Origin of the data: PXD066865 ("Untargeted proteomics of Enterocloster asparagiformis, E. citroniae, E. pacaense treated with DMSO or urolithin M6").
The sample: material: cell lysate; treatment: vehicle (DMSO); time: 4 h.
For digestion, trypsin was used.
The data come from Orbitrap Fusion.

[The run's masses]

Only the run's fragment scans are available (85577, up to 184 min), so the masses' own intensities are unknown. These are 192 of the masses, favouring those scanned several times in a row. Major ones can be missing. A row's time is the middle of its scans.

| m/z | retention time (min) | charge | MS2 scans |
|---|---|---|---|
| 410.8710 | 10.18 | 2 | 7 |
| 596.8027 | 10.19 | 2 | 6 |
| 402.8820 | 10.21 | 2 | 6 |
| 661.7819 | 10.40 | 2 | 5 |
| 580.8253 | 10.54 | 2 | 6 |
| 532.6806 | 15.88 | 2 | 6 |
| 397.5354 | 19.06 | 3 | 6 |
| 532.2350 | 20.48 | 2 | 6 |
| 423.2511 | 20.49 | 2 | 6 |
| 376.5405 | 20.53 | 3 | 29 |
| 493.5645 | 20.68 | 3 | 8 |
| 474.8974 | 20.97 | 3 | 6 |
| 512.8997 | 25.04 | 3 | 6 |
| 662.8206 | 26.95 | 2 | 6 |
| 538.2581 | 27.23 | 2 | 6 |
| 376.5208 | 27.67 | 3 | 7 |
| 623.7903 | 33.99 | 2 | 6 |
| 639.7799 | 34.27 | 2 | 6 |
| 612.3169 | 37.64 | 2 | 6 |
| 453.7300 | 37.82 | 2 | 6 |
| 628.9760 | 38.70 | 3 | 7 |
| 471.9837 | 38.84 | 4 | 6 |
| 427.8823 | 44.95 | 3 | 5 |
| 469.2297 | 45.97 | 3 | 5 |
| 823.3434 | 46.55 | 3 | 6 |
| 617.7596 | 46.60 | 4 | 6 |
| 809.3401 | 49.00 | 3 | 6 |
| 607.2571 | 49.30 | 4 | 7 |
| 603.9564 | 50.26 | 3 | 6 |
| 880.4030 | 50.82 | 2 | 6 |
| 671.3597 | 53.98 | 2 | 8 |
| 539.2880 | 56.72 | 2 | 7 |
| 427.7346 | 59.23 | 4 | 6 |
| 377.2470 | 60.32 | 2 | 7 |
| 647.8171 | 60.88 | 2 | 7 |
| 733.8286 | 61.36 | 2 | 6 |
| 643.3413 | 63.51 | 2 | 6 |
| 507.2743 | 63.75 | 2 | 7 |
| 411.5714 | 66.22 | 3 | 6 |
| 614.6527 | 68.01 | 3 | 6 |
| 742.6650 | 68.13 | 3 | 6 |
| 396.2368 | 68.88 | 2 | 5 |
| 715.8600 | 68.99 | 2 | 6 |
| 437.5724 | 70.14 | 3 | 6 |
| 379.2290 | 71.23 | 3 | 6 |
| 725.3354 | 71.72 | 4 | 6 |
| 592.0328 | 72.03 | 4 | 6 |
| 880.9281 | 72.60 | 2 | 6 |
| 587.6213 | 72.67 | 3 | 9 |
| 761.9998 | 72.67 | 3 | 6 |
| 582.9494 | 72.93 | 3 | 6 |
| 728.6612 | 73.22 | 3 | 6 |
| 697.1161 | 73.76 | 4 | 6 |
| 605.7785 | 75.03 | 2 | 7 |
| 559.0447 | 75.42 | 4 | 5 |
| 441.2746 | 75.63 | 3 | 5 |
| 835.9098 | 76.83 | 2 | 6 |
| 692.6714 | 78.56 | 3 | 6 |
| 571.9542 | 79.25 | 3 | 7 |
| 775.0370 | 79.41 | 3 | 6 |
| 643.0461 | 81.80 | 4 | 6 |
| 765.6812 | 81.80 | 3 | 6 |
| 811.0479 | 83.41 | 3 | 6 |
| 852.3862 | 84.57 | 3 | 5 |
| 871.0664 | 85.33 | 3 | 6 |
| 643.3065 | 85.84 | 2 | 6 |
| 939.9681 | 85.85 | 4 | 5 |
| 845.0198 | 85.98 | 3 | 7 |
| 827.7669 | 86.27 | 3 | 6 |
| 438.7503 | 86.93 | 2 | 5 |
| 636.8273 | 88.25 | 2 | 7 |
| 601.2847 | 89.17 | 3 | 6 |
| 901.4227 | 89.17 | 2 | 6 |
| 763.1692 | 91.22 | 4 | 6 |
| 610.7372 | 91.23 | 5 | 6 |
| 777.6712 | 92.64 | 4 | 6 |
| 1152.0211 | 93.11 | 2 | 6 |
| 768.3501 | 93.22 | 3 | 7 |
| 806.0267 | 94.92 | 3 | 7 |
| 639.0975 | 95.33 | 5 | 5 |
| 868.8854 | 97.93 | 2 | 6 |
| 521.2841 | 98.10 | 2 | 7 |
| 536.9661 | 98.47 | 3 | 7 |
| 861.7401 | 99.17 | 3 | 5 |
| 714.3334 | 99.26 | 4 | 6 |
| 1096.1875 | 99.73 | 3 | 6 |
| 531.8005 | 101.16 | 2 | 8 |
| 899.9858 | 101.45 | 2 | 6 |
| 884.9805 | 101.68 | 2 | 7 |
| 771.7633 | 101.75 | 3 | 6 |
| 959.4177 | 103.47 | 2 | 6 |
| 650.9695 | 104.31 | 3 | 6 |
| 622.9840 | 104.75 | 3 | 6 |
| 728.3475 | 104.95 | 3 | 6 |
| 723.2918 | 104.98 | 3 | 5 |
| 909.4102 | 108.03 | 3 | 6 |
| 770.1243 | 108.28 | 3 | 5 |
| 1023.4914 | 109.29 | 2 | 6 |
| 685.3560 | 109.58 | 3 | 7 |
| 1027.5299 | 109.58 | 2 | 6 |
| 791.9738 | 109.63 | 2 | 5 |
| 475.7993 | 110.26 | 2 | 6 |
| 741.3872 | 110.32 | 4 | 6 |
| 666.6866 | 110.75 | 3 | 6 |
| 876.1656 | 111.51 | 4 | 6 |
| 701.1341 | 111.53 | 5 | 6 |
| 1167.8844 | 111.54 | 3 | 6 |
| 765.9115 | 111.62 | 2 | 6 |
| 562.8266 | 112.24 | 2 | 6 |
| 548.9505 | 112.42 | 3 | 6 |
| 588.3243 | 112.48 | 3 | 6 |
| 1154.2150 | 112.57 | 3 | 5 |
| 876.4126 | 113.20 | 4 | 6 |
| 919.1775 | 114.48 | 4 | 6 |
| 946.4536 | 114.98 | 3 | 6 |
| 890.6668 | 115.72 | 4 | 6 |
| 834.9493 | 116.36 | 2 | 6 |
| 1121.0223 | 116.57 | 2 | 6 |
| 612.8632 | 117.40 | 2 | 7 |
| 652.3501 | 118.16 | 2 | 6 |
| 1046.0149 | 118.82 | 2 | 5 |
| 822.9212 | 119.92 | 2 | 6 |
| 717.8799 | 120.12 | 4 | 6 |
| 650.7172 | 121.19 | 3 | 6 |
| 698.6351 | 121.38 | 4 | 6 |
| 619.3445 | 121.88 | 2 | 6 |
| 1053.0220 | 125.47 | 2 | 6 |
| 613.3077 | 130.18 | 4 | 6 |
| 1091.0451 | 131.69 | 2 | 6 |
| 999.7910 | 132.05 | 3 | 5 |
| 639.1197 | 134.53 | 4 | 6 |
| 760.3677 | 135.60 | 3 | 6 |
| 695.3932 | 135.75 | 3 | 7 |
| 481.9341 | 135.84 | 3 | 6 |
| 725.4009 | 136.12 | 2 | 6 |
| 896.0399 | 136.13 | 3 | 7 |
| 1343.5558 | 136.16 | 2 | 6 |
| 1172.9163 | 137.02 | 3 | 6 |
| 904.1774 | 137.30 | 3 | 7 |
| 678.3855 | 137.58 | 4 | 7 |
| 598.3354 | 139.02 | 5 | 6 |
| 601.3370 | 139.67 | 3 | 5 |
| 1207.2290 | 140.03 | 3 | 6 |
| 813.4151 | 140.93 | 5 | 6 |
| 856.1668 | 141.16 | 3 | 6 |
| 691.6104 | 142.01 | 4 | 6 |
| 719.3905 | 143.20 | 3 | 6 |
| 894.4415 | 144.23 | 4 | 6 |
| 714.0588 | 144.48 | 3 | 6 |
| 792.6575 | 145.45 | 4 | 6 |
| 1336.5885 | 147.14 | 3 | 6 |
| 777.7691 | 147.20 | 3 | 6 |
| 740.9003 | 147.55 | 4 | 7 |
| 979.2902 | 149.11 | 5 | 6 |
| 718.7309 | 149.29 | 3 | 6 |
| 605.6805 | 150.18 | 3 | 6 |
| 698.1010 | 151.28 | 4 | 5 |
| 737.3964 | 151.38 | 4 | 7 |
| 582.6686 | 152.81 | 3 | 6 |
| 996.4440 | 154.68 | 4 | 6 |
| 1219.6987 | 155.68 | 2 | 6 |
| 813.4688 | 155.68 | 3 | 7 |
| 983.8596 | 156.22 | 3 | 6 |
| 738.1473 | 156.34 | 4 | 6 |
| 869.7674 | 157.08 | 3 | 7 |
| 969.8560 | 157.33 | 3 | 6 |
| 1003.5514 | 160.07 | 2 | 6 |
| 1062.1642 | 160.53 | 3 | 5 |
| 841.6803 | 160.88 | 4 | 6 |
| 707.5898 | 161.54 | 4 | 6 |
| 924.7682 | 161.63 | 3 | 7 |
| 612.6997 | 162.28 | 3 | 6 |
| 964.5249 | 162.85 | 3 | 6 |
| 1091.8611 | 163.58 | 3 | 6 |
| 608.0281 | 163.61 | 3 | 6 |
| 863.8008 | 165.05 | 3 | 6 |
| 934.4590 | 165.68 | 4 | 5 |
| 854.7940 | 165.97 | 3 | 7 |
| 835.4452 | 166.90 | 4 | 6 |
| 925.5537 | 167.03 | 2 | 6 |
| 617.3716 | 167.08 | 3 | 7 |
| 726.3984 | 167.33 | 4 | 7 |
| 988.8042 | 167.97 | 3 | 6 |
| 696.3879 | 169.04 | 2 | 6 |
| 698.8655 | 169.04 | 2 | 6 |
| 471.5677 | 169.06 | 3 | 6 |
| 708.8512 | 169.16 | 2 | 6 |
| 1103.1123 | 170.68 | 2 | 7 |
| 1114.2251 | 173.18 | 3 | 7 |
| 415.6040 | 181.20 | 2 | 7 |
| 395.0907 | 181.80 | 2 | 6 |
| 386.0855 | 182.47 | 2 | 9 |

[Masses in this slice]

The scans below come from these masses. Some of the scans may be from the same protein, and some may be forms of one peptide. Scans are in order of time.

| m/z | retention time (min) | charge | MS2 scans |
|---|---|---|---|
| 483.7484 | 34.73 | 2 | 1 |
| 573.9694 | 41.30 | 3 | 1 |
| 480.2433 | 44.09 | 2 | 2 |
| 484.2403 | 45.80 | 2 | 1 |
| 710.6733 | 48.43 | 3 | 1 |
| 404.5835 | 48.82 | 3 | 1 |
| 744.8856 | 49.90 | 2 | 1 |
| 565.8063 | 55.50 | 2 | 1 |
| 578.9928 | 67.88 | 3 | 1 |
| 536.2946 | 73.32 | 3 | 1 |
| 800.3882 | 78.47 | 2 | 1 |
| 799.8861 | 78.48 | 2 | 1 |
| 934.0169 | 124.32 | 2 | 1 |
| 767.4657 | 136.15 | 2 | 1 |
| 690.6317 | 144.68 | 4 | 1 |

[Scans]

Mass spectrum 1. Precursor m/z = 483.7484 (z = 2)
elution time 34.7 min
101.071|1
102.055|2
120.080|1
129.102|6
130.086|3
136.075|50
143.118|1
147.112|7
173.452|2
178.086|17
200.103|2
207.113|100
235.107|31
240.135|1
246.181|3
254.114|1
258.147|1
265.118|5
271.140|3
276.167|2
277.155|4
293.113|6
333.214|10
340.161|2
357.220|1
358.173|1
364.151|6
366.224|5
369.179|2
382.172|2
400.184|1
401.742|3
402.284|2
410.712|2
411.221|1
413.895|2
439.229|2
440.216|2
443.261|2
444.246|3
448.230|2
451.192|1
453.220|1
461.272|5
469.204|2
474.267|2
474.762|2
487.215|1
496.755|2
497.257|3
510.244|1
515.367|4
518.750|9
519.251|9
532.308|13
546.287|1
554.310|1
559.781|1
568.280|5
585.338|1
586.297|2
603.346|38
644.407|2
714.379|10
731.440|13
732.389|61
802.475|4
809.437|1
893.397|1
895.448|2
Call: AYEAAQSVK - 99%
Source protein: a variant or close relative of Deoxyribose-phosphate aldolase (deoC, A0A3E2VIY7, Enterocloster citroniae)
Fragment assignments: imm Q at 101.07, imm E at 102.06, y(1)-H2O at 129.10, y(1)-NH3 at 130.09, imm Y at 136.08, y(1) at 147.11, AQ internal at 200.10, a(2) at 207.11, b(2) at 235.11, y(2) at 246.18, y(5)-NH3^2 at 258.15, YE-CO internal at 265.12, AAQ internal at 271.14, YE internal at 293.11, y(3) at 333.21, AAQS internal at 358.17, b(3) at 364.15, EAAQ internal at 400.18, y(8)-H2O^2 at 439.23, y(4)-H2O at 443.26, y(4)-NH3 at 444.25, y(8)^2 at 448.23, y(4) at 461.27, y(5) at 532.31, y(6)-H2O at 585.34, y(6) at 603.35, y(7)-H2O at 714.38, y(7) at 732.39, y(8) at 895.45
Probable second peptide in the scan: YASEIVRK, charge 2, m/z 483.27; its peaks: y(3) at 402.28, y(4) at 515.37, y(5) at 644.41, y(6) at 731.44, y(7) at 802.48

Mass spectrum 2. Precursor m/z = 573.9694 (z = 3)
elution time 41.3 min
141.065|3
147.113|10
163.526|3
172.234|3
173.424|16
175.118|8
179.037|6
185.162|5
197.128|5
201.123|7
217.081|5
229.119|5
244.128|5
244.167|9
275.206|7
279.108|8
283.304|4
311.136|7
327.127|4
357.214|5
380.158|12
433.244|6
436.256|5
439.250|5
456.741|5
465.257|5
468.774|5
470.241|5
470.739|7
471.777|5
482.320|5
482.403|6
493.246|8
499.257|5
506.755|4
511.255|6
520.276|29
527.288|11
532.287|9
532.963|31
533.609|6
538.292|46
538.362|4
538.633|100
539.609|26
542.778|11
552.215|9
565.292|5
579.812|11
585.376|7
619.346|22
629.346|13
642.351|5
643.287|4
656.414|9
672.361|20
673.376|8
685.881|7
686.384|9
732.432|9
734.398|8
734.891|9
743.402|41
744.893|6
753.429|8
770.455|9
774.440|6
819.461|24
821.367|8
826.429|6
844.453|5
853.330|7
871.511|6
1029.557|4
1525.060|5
Call: none found

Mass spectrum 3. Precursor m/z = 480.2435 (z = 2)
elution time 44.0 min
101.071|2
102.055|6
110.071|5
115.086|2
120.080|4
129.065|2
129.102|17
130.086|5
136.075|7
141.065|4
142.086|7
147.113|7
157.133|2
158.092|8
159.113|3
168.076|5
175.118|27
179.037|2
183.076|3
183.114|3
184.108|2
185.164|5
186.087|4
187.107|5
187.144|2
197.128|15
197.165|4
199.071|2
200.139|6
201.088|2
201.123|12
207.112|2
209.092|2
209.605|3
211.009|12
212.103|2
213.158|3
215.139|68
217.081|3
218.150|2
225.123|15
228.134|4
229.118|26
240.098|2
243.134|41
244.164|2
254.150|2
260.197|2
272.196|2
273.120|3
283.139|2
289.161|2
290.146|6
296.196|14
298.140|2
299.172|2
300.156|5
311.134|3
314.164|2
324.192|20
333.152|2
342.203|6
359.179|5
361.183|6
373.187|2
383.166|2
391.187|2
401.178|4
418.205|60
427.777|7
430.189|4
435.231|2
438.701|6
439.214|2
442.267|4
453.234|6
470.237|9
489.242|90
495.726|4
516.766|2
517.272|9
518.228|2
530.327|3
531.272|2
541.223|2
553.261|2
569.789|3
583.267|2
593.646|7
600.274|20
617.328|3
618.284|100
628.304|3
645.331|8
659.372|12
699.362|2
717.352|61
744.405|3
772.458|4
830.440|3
Call: ELVEAGADR - 99%
Source protein: Deoxyribose-phosphate aldolase (deoC, A0A3E2VIY7, Enterocloster citroniae)
Fragment assignments: AG-CO internal at 101.07, a(1) at 102.06, AG internal at 129.07, y(1)-NH3 at 158.09, y(1) at 175.12, EA-H2O internal at 183.08, LV-CO internal at 185.16, EA internal at 201.09, VE-CO internal at 201.12, y(4)^2 at 209.61, LV internal at 213.16, a(2) at 215.14, b(2)-H2O at 225.12, VE internal at 229.12, b(2) at 243.13, y(2)-NH3 at 273.12, y(2) at 290.15, VEA internal at 300.16, b(3)-H2O at 324.19, b(3) at 342.20, y(7)^2 at 359.18, y(3) at 361.18, y(4)-NH3 at 401.18, y(4) at 418.21, b(4)-H2O at 453.23, y(5) at 489.24, y(6)-H2O at 600.27, y(6) at 618.28, y(7) at 717.35, y(8) at 830.44

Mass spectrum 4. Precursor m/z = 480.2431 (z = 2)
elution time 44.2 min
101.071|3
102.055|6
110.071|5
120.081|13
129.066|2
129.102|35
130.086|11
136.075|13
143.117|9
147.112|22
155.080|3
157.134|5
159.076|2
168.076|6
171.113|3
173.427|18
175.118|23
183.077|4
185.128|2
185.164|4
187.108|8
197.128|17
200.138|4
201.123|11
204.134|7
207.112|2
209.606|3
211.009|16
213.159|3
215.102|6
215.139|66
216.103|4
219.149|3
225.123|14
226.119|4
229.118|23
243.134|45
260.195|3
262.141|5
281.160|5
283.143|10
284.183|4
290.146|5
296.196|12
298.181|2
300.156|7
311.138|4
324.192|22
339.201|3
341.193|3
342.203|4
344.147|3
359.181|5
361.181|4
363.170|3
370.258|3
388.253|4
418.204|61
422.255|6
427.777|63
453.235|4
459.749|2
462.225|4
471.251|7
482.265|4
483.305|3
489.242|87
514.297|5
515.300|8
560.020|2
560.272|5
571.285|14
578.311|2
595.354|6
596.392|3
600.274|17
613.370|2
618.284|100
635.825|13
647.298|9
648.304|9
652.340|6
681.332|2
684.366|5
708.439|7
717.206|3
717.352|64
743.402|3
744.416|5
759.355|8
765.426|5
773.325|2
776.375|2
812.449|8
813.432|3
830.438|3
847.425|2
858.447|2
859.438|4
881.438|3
Same precursor as scan 3 and at about the same time. Shared peaks include that scan's y(3), y(4), y(4)^2, y(5), y(6), y(7), y(7)^2 and y(8).
Call: ELVEAGADR - 99%
Source protein: Deoxyribose-phosphate aldolase (deoC, A0A3E2VIY7, Enterocloster citroniae)
Fragment assignments: AG-CO internal at 101.07, a(1) at 102.06, AG internal at 129.07, y(1) at 175.12, LV-CO internal at 185.16, VE-CO internal at 201.12, y(4)^2 at 209.61, LV internal at 213.16, a(2) at 215.14, b(2)-H2O at 225.12, VE internal at 229.12, b(2) at 243.13, y(2) at 290.15, VEA internal at 300.16, b(3)-H2O at 324.19, b(3) at 342.20, y(7)^2 at 359.18, y(3) at 361.18, y(4) at 418.20, b(4)-H2O at 453.24, y(5) at 489.24, y(6)-H2O at 600.27, y(6) at 618.28, y(7) at 717.35, y(8) at 830.44

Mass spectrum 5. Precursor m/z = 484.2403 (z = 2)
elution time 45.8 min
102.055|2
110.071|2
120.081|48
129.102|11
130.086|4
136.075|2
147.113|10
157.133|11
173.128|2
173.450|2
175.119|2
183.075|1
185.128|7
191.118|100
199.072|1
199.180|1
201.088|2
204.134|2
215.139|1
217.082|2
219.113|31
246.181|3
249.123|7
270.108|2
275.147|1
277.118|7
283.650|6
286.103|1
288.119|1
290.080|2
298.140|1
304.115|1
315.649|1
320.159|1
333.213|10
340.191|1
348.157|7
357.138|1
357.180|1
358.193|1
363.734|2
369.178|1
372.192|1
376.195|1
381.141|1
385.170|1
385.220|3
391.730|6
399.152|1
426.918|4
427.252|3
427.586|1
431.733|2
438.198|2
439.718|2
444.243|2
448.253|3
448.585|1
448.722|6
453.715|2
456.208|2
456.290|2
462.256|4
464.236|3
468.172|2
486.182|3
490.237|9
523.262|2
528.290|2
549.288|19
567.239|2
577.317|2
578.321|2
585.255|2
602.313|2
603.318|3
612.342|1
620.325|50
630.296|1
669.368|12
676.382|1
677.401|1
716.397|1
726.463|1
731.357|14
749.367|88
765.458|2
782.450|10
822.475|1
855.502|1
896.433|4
Call: AFEASESVK - 99%
Source protein: Deoxyribose-phosphate aldolase (deoC, A0A3E2VIY7, Enterocloster citroniae)
Fragment assignments: imm E at 102.06, imm F at 120.08, y(1)-H2O at 129.10, y(1)-NH3 at 130.09, y(1) at 147.11, EA-H2O internal at 183.08, a(2) at 191.12, SE-H2O internal at 199.07, EA internal at 201.09, SE internal at 217.08, b(2) at 219.11, y(2) at 246.18, FE-CO internal at 249.12, EAS-H2O internal at 270.11, y(5)^2 at 275.15, FE internal at 277.12, SES-H2O internal at 286.10, EAS internal at 288.12, SES internal at 304.12, a(3) at 320.16, y(3) at 333.21, b(3) at 348.16, y(8)-H2O^2 at 439.72, y(4)-H2O at 444.24, y(8)^2 at 448.72, y(4) at 462.26, y(5) at 549.29, y(6)-H2O at 602.31, y(6) at 620.33, y(7)-H2O at 731.36, y(7) at 749.37, y(8) at 896.43

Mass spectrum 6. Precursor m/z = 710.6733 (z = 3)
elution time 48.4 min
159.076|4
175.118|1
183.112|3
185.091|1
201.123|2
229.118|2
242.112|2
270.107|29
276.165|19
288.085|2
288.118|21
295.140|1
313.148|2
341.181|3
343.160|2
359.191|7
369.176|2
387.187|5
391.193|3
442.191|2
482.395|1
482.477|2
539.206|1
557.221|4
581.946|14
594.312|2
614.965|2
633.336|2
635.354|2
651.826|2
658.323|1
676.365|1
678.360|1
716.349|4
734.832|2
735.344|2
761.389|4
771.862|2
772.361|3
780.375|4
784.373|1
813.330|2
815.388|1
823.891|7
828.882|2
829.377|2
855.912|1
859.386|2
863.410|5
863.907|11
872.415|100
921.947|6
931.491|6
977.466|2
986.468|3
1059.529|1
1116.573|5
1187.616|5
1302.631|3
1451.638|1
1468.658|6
Call: GTEVPSQEDAGQGIQNKDTR - 99%
Source protein: Serine acetyltransferase (cysE, A0ABV1D5V2, Enterocloster hominis)
Fragment assignments: b(2) at 159.08, y(1) at 175.12, PS internal at 185.09, EV-CO internal at 201.12, EV internal at 229.12, b(3)-H2O at 270.11, y(2) at 276.17, b(3) at 288.12, PSQ-H2O internal at 295.14, PSQ internal at 313.15, a(4) at 359.19, b(4)-H2O at 369.18, b(4) at 387.19, y(3) at 391.19, PSQE internal at 442.19, PSQED internal at 557.22, y(11)^2 at 594.31, y(17)^3 at 614.97, y(5) at 633.34, y(12)^2 at 651.83, y(13)^2 at 716.35, y(6) at 761.39, y(14)-NH3^2 at 771.86, y(14)-NH3^2 iso1 at 772.36, y(14)^2 at 780.38, y(15)-NH3^2 at 815.39, y(15)^2 at 823.89, y(16)-H2O^2 at 863.41, y(16)-NH3^2 at 863.91, y(16)^2 at 872.42, y(17)^2 at 921.95, y(8) at 931.49, y(18)-H2O^2 at 977.47, y(18)^2 at 986.47, y(10) at 1116.57, y(11) at 1187.62, y(12) at 1302.63

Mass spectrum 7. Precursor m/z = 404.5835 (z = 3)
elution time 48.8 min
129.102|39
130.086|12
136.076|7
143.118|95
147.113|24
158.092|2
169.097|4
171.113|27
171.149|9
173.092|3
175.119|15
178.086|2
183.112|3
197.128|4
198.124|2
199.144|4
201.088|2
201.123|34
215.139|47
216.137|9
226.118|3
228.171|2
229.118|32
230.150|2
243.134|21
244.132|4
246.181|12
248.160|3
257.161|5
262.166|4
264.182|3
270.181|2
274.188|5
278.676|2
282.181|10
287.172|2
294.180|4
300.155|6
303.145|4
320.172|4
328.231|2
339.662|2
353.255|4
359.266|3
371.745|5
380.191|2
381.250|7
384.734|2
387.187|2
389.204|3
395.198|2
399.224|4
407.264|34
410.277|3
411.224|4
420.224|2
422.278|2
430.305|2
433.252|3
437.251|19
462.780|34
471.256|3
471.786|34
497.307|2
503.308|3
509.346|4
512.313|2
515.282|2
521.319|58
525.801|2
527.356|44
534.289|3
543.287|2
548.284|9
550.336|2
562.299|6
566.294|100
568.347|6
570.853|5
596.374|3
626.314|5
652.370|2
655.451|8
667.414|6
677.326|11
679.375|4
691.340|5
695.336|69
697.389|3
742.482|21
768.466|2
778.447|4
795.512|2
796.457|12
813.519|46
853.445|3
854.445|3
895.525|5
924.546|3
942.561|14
Call: AVVEASKPAIVK - 99%
Source protein: Deoxyribose-phosphate aldolase (deoC, A0A3E2VIY7, Enterocloster citroniae)
Fragment assignments: y(1)-H2O at 129.10, y(1)-NH3 at 130.09, a(2) at 143.12, y(1) at 147.11, PA internal at 169.10, b(2) at 171.11, VV-CO internal at 171.15, EA-CO internal at 173.09, SK-H2O internal at 198.12, VV internal at 199.14, EA internal at 201.09, SK internal at 216.14, y(2)-H2O at 228.17, y(2) at 246.18, y(5)^2 at 264.18, b(3) at 270.18, PAI internal at 282.18, ASK internal at 287.17, VEA internal at 300.16, y(6)^2 at 328.23, y(3) at 359.27, y(7)^2 at 371.75, PAIV internal at 381.25, VEAS internal at 387.19, b(4) at 399.22, y(8)^2 at 407.26, KPAI internal at 410.28, y(4) at 430.31, y(9)-H2O^2 at 462.78, y(9)^2 at 471.79, y(10)-H2O^2 at 512.31, y(10)^2 at 521.32, y(5) at 527.36, y(11)^2 at 570.85, y(6) at 655.45, y(7) at 742.48, y(8)-H2O at 795.51, y(8) at 813.52, y(9)-H2O at 924.55, y(9) at 942.56
Probable second peptide in the scan: LDKNISQYTK, charge 3, m/z 403.89; its peaks: b(2) at 229.12, y(2) at 248.16, y(3) at 411.22, b(4) at 471.26, y(5) at 626.31, y(7) at 853.45

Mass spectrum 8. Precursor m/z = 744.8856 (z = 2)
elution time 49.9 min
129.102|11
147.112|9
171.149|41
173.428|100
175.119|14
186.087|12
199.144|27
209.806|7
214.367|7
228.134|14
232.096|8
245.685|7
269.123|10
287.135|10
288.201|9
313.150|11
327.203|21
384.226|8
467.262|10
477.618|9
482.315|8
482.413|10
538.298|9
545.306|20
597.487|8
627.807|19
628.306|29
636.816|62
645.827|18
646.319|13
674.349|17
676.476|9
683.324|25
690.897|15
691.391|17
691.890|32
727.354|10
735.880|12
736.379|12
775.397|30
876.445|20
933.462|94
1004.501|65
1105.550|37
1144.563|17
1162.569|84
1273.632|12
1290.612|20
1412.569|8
Call: VVQGTAGTTEEQIR - 99%
Source protein: AAA domain-containing protein (ABID13_000981, A0A3E2VLN6, Enterocloster citroniae)
Fragment assignments: a(2) at 171.15, y(1) at 175.12, QG internal at 186.09, b(2) at 199.14, VQ internal at 228.13, QGT-H2O internal at 269.12, QGT internal at 287.14, y(2) at 288.20, b(3) at 327.20, b(4) at 384.23, b(5)-H2O at 467.26, b(6)-H2O at 538.30, y(4) at 545.31, y(12)-H2O^2 at 636.82, y(5) at 674.35, prec-H2O^2 at 735.88, prec-NH3^2 at 736.38, y(6) at 775.40, y(7) at 876.45, y(8) at 933.46, y(9) at 1004.50, y(10) at 1105.55, y(11)-H2O at 1144.56, y(11) at 1162.57

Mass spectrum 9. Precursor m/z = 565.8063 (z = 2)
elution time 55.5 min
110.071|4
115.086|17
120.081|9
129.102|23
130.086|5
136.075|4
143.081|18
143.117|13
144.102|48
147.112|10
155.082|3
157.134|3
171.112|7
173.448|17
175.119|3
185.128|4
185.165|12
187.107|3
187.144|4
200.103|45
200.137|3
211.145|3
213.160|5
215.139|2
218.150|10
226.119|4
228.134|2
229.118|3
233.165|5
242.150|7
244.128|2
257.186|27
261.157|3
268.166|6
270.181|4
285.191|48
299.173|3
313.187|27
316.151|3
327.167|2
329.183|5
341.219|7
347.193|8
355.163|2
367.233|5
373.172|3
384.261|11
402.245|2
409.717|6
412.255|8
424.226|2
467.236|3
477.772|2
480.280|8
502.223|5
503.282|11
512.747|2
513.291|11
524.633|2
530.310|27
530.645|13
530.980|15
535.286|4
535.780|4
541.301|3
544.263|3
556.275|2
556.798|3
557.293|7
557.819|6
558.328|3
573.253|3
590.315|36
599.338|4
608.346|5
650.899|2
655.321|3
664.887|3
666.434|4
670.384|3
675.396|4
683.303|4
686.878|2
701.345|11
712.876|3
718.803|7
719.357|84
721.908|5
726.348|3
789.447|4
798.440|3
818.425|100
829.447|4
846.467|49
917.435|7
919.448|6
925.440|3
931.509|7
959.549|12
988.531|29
Call: AAGLVESGVEAK - 99%
Source protein: S4 domain protein (CLOSTASPAR_00095, C0CT00, [Clostridium] asparagiforme)
Fragment assignments: a(2) at 115.09, y(1)-H2O at 129.10, y(1)-NH3 at 130.09, b(2) at 143.08, GL-CO internal at 143.12, y(1) at 147.11, GL internal at 171.11, LV-CO internal at 185.17, b(3) at 200.10, y(2)-H2O at 200.14, LV internal at 213.16, y(2) at 218.15, SGV-H2O internal at 226.12, VE internal at 229.12, AGL internal at 242.15, SGV internal at 244.13, GLV internal at 270.18, a(4) at 285.19, b(4) at 313.19, VES internal at 316.15, y(3)-H2O at 329.18, AGLV internal at 341.22, y(3) at 347.19, VESG internal at 373.17, a(5) at 384.26, y(8)^2 at 409.72, b(5) at 412.26, y(5) at 503.28, b(6) at 541.30, prec-H2O^2 at 556.80, prec-NH3^2 at 557.29, y(6) at 590.32, y(7)-H2O at 701.35, y(7) at 719.36, y(8) at 818.43, y(9) at 931.51, y(10) at 988.53

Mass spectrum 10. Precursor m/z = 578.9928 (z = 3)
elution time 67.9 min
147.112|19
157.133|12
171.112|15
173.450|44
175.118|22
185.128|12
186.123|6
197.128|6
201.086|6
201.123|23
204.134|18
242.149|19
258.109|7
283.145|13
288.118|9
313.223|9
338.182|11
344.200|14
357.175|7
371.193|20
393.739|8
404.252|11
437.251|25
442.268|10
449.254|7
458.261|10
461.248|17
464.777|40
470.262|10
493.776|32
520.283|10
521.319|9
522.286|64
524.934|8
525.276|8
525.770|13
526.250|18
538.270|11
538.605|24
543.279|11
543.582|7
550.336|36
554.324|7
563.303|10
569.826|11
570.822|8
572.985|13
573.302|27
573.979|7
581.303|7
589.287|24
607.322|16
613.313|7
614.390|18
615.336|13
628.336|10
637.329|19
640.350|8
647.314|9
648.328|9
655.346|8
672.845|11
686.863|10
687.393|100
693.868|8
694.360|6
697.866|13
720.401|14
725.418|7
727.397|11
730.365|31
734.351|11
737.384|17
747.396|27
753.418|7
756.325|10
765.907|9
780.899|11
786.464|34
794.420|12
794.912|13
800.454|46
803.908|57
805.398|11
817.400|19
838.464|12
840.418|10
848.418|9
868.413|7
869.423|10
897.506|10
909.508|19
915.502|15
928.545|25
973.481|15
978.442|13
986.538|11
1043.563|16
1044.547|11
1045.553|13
Call: KLVDGDVVAYKGETIK - 90%
Source protein: S4 domain protein (CLOSTASPAR_00095, C0CT00, [Clostridium] asparagiforme)
Fragment assignments: y(1) at 147.11, b(9)^2 at 449.25, y(10)^2 at 554.32, prec-H2O^3 at 572.99, b(6) at 628.34, y(12)^2 at 640.35, y(13)^2 at 697.87, b(7) at 727.40, y(14)^2 at 747.40, y(7) at 838.46, b(9) at 897.51, y(8) at 909.51
Probable second peptide in the scan: LGAEVHIVYR, charge 2, m/z 578.83; its peaks: b(2) at 171.11, y(1) at 175.12, b(3) at 242.15, y(2) at 338.18, b(4) at 371.19, y(3) at 437.25, b(5) at 470.26, y(4) at 550.34, b(6) at 607.32, y(5) at 687.39, b(7) at 720.40, y(6) at 786.46, y(7) at 915.50, y(8) at 986.54, y(9) at 1043.56

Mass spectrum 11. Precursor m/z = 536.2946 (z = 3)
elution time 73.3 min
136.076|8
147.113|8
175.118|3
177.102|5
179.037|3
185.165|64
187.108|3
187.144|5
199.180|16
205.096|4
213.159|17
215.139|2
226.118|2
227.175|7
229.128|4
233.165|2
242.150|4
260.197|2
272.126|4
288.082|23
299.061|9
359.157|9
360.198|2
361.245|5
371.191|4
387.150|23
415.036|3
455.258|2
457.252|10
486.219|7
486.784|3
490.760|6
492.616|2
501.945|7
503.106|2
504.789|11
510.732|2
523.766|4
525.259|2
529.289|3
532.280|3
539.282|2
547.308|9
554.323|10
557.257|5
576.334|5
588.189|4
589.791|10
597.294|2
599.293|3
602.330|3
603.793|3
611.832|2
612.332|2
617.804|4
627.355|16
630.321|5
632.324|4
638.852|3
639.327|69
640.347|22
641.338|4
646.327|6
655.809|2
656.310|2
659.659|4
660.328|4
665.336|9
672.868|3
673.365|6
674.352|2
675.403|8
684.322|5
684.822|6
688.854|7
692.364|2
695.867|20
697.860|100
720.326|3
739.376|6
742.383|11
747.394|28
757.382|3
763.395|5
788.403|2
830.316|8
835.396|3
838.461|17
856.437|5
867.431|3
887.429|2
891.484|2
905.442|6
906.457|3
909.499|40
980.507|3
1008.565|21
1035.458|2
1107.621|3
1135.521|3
Relative to scan 10, the neutral mass is about 128.09 Da lighter. Recurring here: that scan's y(1), y(7), y(8), y(10)^2, y(12)^2, y(13)^2 and y(14)^2.
Call: LVDGDVVAYKGETIK - 99%
Source protein: S4 domain protein (CLOSTASPAR_00095, C0CT00, [Clostridium] asparagiforme)
Fragment assignments: imm Y at 136.08, y(1) at 147.11, a(2) at 185.17, TI-CO internal at 187.14, b(2) at 213.16, TI internal at 215.14, y(2) at 260.20, VDG internal at 272.13, DGD internal at 288.08, y(3) at 361.25, GDVV internal at 371.19, VDGD internal at 387.15, y(8)^2 at 455.26, y(9)^2 at 504.79, y(5) at 547.31, y(10)^2 at 554.32, y(11)^2 at 611.83, y(11)^2 iso1 at 612.33, y(12)^2 at 640.35, b(13)-H2O^2 at 665.34, y(6) at 675.40, y(13)-H2O^2 at 688.85, y(13)^2 at 697.86, y(14)^2 at 747.39, y(7) at 838.46, y(8)-H2O at 891.48, y(8) at 909.50, y(9) at 1008.57

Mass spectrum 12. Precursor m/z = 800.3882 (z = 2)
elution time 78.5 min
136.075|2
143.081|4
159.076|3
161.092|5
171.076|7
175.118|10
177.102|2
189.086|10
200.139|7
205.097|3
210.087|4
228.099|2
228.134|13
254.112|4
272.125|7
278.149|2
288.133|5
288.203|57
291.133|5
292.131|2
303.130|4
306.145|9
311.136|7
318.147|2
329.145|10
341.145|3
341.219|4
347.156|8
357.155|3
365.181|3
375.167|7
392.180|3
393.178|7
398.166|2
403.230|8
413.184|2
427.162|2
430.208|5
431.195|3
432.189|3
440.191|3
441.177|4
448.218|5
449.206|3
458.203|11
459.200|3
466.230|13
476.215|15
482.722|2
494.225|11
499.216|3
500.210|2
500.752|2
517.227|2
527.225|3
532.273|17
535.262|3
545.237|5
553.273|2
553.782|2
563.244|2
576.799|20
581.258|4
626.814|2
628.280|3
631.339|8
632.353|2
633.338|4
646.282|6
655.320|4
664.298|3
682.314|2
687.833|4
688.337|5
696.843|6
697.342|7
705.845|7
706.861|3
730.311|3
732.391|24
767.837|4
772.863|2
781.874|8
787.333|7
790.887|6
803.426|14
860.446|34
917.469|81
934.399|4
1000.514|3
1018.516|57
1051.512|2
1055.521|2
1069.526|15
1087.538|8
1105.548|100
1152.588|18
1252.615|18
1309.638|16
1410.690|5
Call: TSTGFSTGGATVEDIR picked at isotope +1 - 99%
Source protein: Deoxyribose-phosphate aldolase (deoC, A0A3E2VIY7, Enterocloster citroniae)
Fragment assignments: TG internal at 159.08, a(2) at 161.09, b(2)-H2O at 171.08, y(1) at 175.12, GF-CO internal at 177.10, b(2) at 189.09, GF internal at 205.10, b(3)-H2O at 272.13, TGF-H2O internal at 288.13, y(2) at 288.20, GFS internal at 292.13, STGG internal at 303.13, TGF internal at 306.15, b(4)-H2O at 329.15, b(4) at 347.16, STGF internal at 393.18, y(3) at 403.23, a(5) at 466.23, b(5)-H2O at 476.22, b(5) at 494.23, y(10)-H2O^2 at 500.75, y(4) at 532.27, y(11)^2 at 553.27, b(6)-H2O at 563.24, b(6) at 581.26, y(12)^2 at 626.81, y(5) at 631.34, y(13)^2 at 655.32, b(7)-H2O at 664.30, y(14)-H2O^2 at 696.84, y(14)-H2O^2 iso1 at 697.34, y(14)^2 at 705.85, y(6) at 732.39, prec-H2O^2 at 790.89, y(7) at 803.43, y(8) at 860.45, y(9) at 917.47, y(10)-H2O at 1000.51, y(10) at 1018.52, y(11)-H2O at 1087.54, y(11) at 1105.55, y(12) at 1252.62, y(13) at 1309.64, y(14) at 1410.69

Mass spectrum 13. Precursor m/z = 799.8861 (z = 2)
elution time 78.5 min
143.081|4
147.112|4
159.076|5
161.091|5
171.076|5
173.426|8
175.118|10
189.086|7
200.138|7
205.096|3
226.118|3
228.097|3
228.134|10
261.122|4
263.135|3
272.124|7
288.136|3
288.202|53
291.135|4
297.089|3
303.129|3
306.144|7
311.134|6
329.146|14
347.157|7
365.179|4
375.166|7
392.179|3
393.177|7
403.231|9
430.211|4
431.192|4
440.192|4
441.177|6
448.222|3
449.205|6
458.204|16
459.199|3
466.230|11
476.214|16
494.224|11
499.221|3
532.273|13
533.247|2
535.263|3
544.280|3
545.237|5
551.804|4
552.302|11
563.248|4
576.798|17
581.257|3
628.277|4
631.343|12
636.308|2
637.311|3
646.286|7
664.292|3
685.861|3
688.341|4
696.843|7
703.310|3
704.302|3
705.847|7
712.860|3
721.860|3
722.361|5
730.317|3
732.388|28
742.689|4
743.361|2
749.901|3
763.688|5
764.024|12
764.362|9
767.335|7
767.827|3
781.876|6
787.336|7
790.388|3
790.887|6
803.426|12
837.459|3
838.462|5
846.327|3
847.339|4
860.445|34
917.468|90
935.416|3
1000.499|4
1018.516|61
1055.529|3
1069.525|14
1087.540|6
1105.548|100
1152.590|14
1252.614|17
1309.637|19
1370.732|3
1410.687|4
Call: TSTGFSTGGATVEDIR - 99%
Source protein: Deoxyribose-phosphate aldolase (deoC, A0A3E2VIY7, Enterocloster citroniae)
Fragment assignments: TG internal at 159.08, a(2) at 161.09, b(2)-H2O at 171.08, y(1) at 175.12, b(2) at 189.09, GF internal at 205.10, b(3)-H2O at 272.12, TGF-H2O internal at 288.14, y(2) at 288.20, STGG internal at 303.13, TGF internal at 306.14, b(4)-H2O at 329.15, b(4) at 347.16, STGF internal at 393.18, y(3) at 403.23, a(5) at 466.23, b(5)-H2O at 476.21, b(5) at 494.22, y(4) at 532.27, b(6)-H2O at 563.25, b(6) at 581.26, y(5) at 631.34, b(7)-H2O at 664.29, y(14)-H2O^2 at 696.84, y(14)^2 at 705.85, y(6) at 732.39, prec-H2O^2 at 790.89, y(7) at 803.43, y(8) at 860.45, y(9) at 917.47, y(10)-H2O at 1000.50, y(10) at 1018.52, y(11)-H2O at 1087.54, y(11) at 1105.55, y(12) at 1252.61, y(13) at 1309.64, y(14) at 1410.69

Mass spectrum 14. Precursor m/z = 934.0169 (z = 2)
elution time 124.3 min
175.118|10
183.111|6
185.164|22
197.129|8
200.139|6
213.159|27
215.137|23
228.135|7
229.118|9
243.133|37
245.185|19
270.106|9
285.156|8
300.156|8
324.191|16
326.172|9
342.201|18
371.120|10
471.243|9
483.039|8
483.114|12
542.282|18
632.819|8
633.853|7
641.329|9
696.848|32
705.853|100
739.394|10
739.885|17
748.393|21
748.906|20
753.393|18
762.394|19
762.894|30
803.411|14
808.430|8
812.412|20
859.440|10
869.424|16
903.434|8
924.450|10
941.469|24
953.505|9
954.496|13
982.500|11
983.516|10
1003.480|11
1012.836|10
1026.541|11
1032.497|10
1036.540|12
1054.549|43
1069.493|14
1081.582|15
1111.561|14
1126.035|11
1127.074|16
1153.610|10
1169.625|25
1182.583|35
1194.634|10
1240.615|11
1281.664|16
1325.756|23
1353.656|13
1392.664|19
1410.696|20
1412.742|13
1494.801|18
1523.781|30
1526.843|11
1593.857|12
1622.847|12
Against scan 3, the neutral mass is about 907.55 Da heavier. Recurring here: scan 3's b(2) and b(3). Moved by the same mass: scan 3's y(4) to 1325.76 (y(14) here).
Call: ELVEAGADRIGAGNGIVLL - 98%
Source protein: Deoxyribose-phosphate aldolase (deoC, A0A3E2VIY7, Enterocloster citroniae)
Fragment assignments: LV-CO internal at 185.16, LV internal at 213.16, a(2) at 215.14, VE internal at 229.12, b(2) at 243.13, y(2) at 245.19, NGI internal at 285.16, VEA internal at 300.16, b(3)-H2O at 324.19, b(3) at 342.20, b(4) at 471.24, b(5) at 542.28, b(15)-H2O^2 at 696.85, b(15)^2 at 705.85, b(16)-H2O^2 at 753.39, b(16)^2 at 762.39, b(16)^2 iso1 at 762.89, b(17)-NH3^2 at 803.41, b(9)-NH3 at 924.45, b(9) at 941.47, b(10)-H2O at 1036.54, b(10) at 1054.55, b(11) at 1111.56, y(14) at 1325.76, b(15) at 1410.70, b(16) at 1523.78, b(17) at 1622.85

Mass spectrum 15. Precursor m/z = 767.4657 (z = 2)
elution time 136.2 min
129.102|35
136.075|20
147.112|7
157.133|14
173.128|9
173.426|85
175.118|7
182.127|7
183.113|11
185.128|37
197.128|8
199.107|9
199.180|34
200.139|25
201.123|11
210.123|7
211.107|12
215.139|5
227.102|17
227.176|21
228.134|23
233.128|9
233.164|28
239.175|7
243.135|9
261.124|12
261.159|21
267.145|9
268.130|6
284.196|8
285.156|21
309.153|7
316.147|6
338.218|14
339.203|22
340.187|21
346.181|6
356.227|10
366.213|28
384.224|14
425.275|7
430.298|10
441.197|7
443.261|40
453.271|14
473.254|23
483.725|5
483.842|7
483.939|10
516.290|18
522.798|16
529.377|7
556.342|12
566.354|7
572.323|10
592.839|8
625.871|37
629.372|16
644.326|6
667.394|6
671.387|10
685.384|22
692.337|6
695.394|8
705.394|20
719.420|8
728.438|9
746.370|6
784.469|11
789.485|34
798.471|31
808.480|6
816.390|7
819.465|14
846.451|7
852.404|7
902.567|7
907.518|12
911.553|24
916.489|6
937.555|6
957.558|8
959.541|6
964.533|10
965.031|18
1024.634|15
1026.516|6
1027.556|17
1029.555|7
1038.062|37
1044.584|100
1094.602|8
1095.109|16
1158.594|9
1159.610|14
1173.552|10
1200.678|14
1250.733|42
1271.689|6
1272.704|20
Call: IAVPELLLELPAQK - 99%
Source protein: AAA domain-containing protein (ABID13_000981, A0A3E2VLN6, Enterocloster citroniae)
Fragment assignments: y(1)-H2O at 129.10, y(1) at 147.11, a(2) at 157.13, b(2) at 185.13, b(3) at 284.20, y(4) at 443.26, y(5) at 556.34, y(11)^2 at 625.87, y(6) at 685.38, y(7) at 798.47, y(8) at 911.55, y(9) at 1024.63, y(11) at 1250.73
Probable second peptide in the scan: IFLDSDLVIGIGNR, charge 2, m/z 766.43; its peaks: y(1) at 175.12, b(2) at 261.16, y(3) at 346.18, y(5) at 516.29, y(6) at 629.37, y(7) at 728.44, y(12) at 1271.69

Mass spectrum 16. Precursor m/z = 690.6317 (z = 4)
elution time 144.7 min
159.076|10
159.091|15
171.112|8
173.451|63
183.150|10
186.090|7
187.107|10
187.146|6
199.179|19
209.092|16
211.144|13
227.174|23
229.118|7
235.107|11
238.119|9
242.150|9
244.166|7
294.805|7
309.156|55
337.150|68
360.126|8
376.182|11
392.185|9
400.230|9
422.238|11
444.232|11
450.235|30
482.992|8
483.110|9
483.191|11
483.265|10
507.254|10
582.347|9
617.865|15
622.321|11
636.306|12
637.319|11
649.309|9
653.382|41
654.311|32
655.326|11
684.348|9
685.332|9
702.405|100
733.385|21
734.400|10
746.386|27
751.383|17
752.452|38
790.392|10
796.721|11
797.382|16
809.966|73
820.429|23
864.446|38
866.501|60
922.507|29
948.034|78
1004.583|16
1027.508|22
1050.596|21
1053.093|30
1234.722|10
Call: unknown
Seems to contain ions of: EPGALGEPLYLDVVAALKGTKFDQVK, charge 4, m/z 690.38; its peaks: b(7) at 654.31, b(9) at 864.45, b(10) at 1027.51, y(9) at 1050.60, y(11) at 1234.72

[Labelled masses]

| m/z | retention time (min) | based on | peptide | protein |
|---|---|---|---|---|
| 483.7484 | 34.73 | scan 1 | AYEAAQSVK | a variant or close relative of deoC |
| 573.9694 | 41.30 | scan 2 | unlabelled | - |
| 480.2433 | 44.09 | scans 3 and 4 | ELVEAGADR | deoC |
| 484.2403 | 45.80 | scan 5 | AFEASESVK | deoC |
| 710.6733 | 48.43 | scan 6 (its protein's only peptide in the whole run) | GTEVPSQEDAGQGIQNKDTR | cysE (rests on one peptide) |
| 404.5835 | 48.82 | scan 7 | AVVEASKPAIVK | deoC |
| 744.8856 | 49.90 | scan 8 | VVQGTAGTTEEQIR | AAA domain-containing protein (A0A3E2VLN6) |
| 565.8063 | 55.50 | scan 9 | AAGLVESGVEAK | S4 domain protein (C0CT00) |
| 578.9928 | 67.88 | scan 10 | KLVDGDVVAYKGETIK | S4 domain protein (C0CT00) |
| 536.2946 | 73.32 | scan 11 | LVDGDVVAYKGETIK | S4 domain protein (C0CT00) |
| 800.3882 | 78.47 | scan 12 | TSTGFSTGGATVEDIR picked at isotope +1 | deoC |
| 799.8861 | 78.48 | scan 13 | TSTGFSTGGATVEDIR | deoC |
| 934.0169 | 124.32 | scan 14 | ELVEAGADRIGAGNGIVLL | deoC |
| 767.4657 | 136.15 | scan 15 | IAVPELLLELPAQK | AAA domain-containing protein (A0A3E2VLN6) |
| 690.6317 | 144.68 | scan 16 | unlabelled | - |

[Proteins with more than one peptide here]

- Scans 1, 3, 4, 5, 7, 12, 13 and 14: 6 peptides of Deoxyribose-phosphate aldolase (deoC, A0A3E2VIY7, Enterocloster citroniae) or of its close relatives.
- Scans 8 and 15: 2 peptides of AAA domain-containing protein (ABID13_000981, A0A3E2VLN6, Enterocloster citroniae). These scans cover residues 108-121 and 179-192 of its 363 residues.
- Scans 9, 10 and 11: 3 peptides of S4 domain protein (CLOSTASPAR_00095, C0CT00, [Clostridium] asparagiforme). These scans cover residues 19-30 and 51-66 of its 69 residues.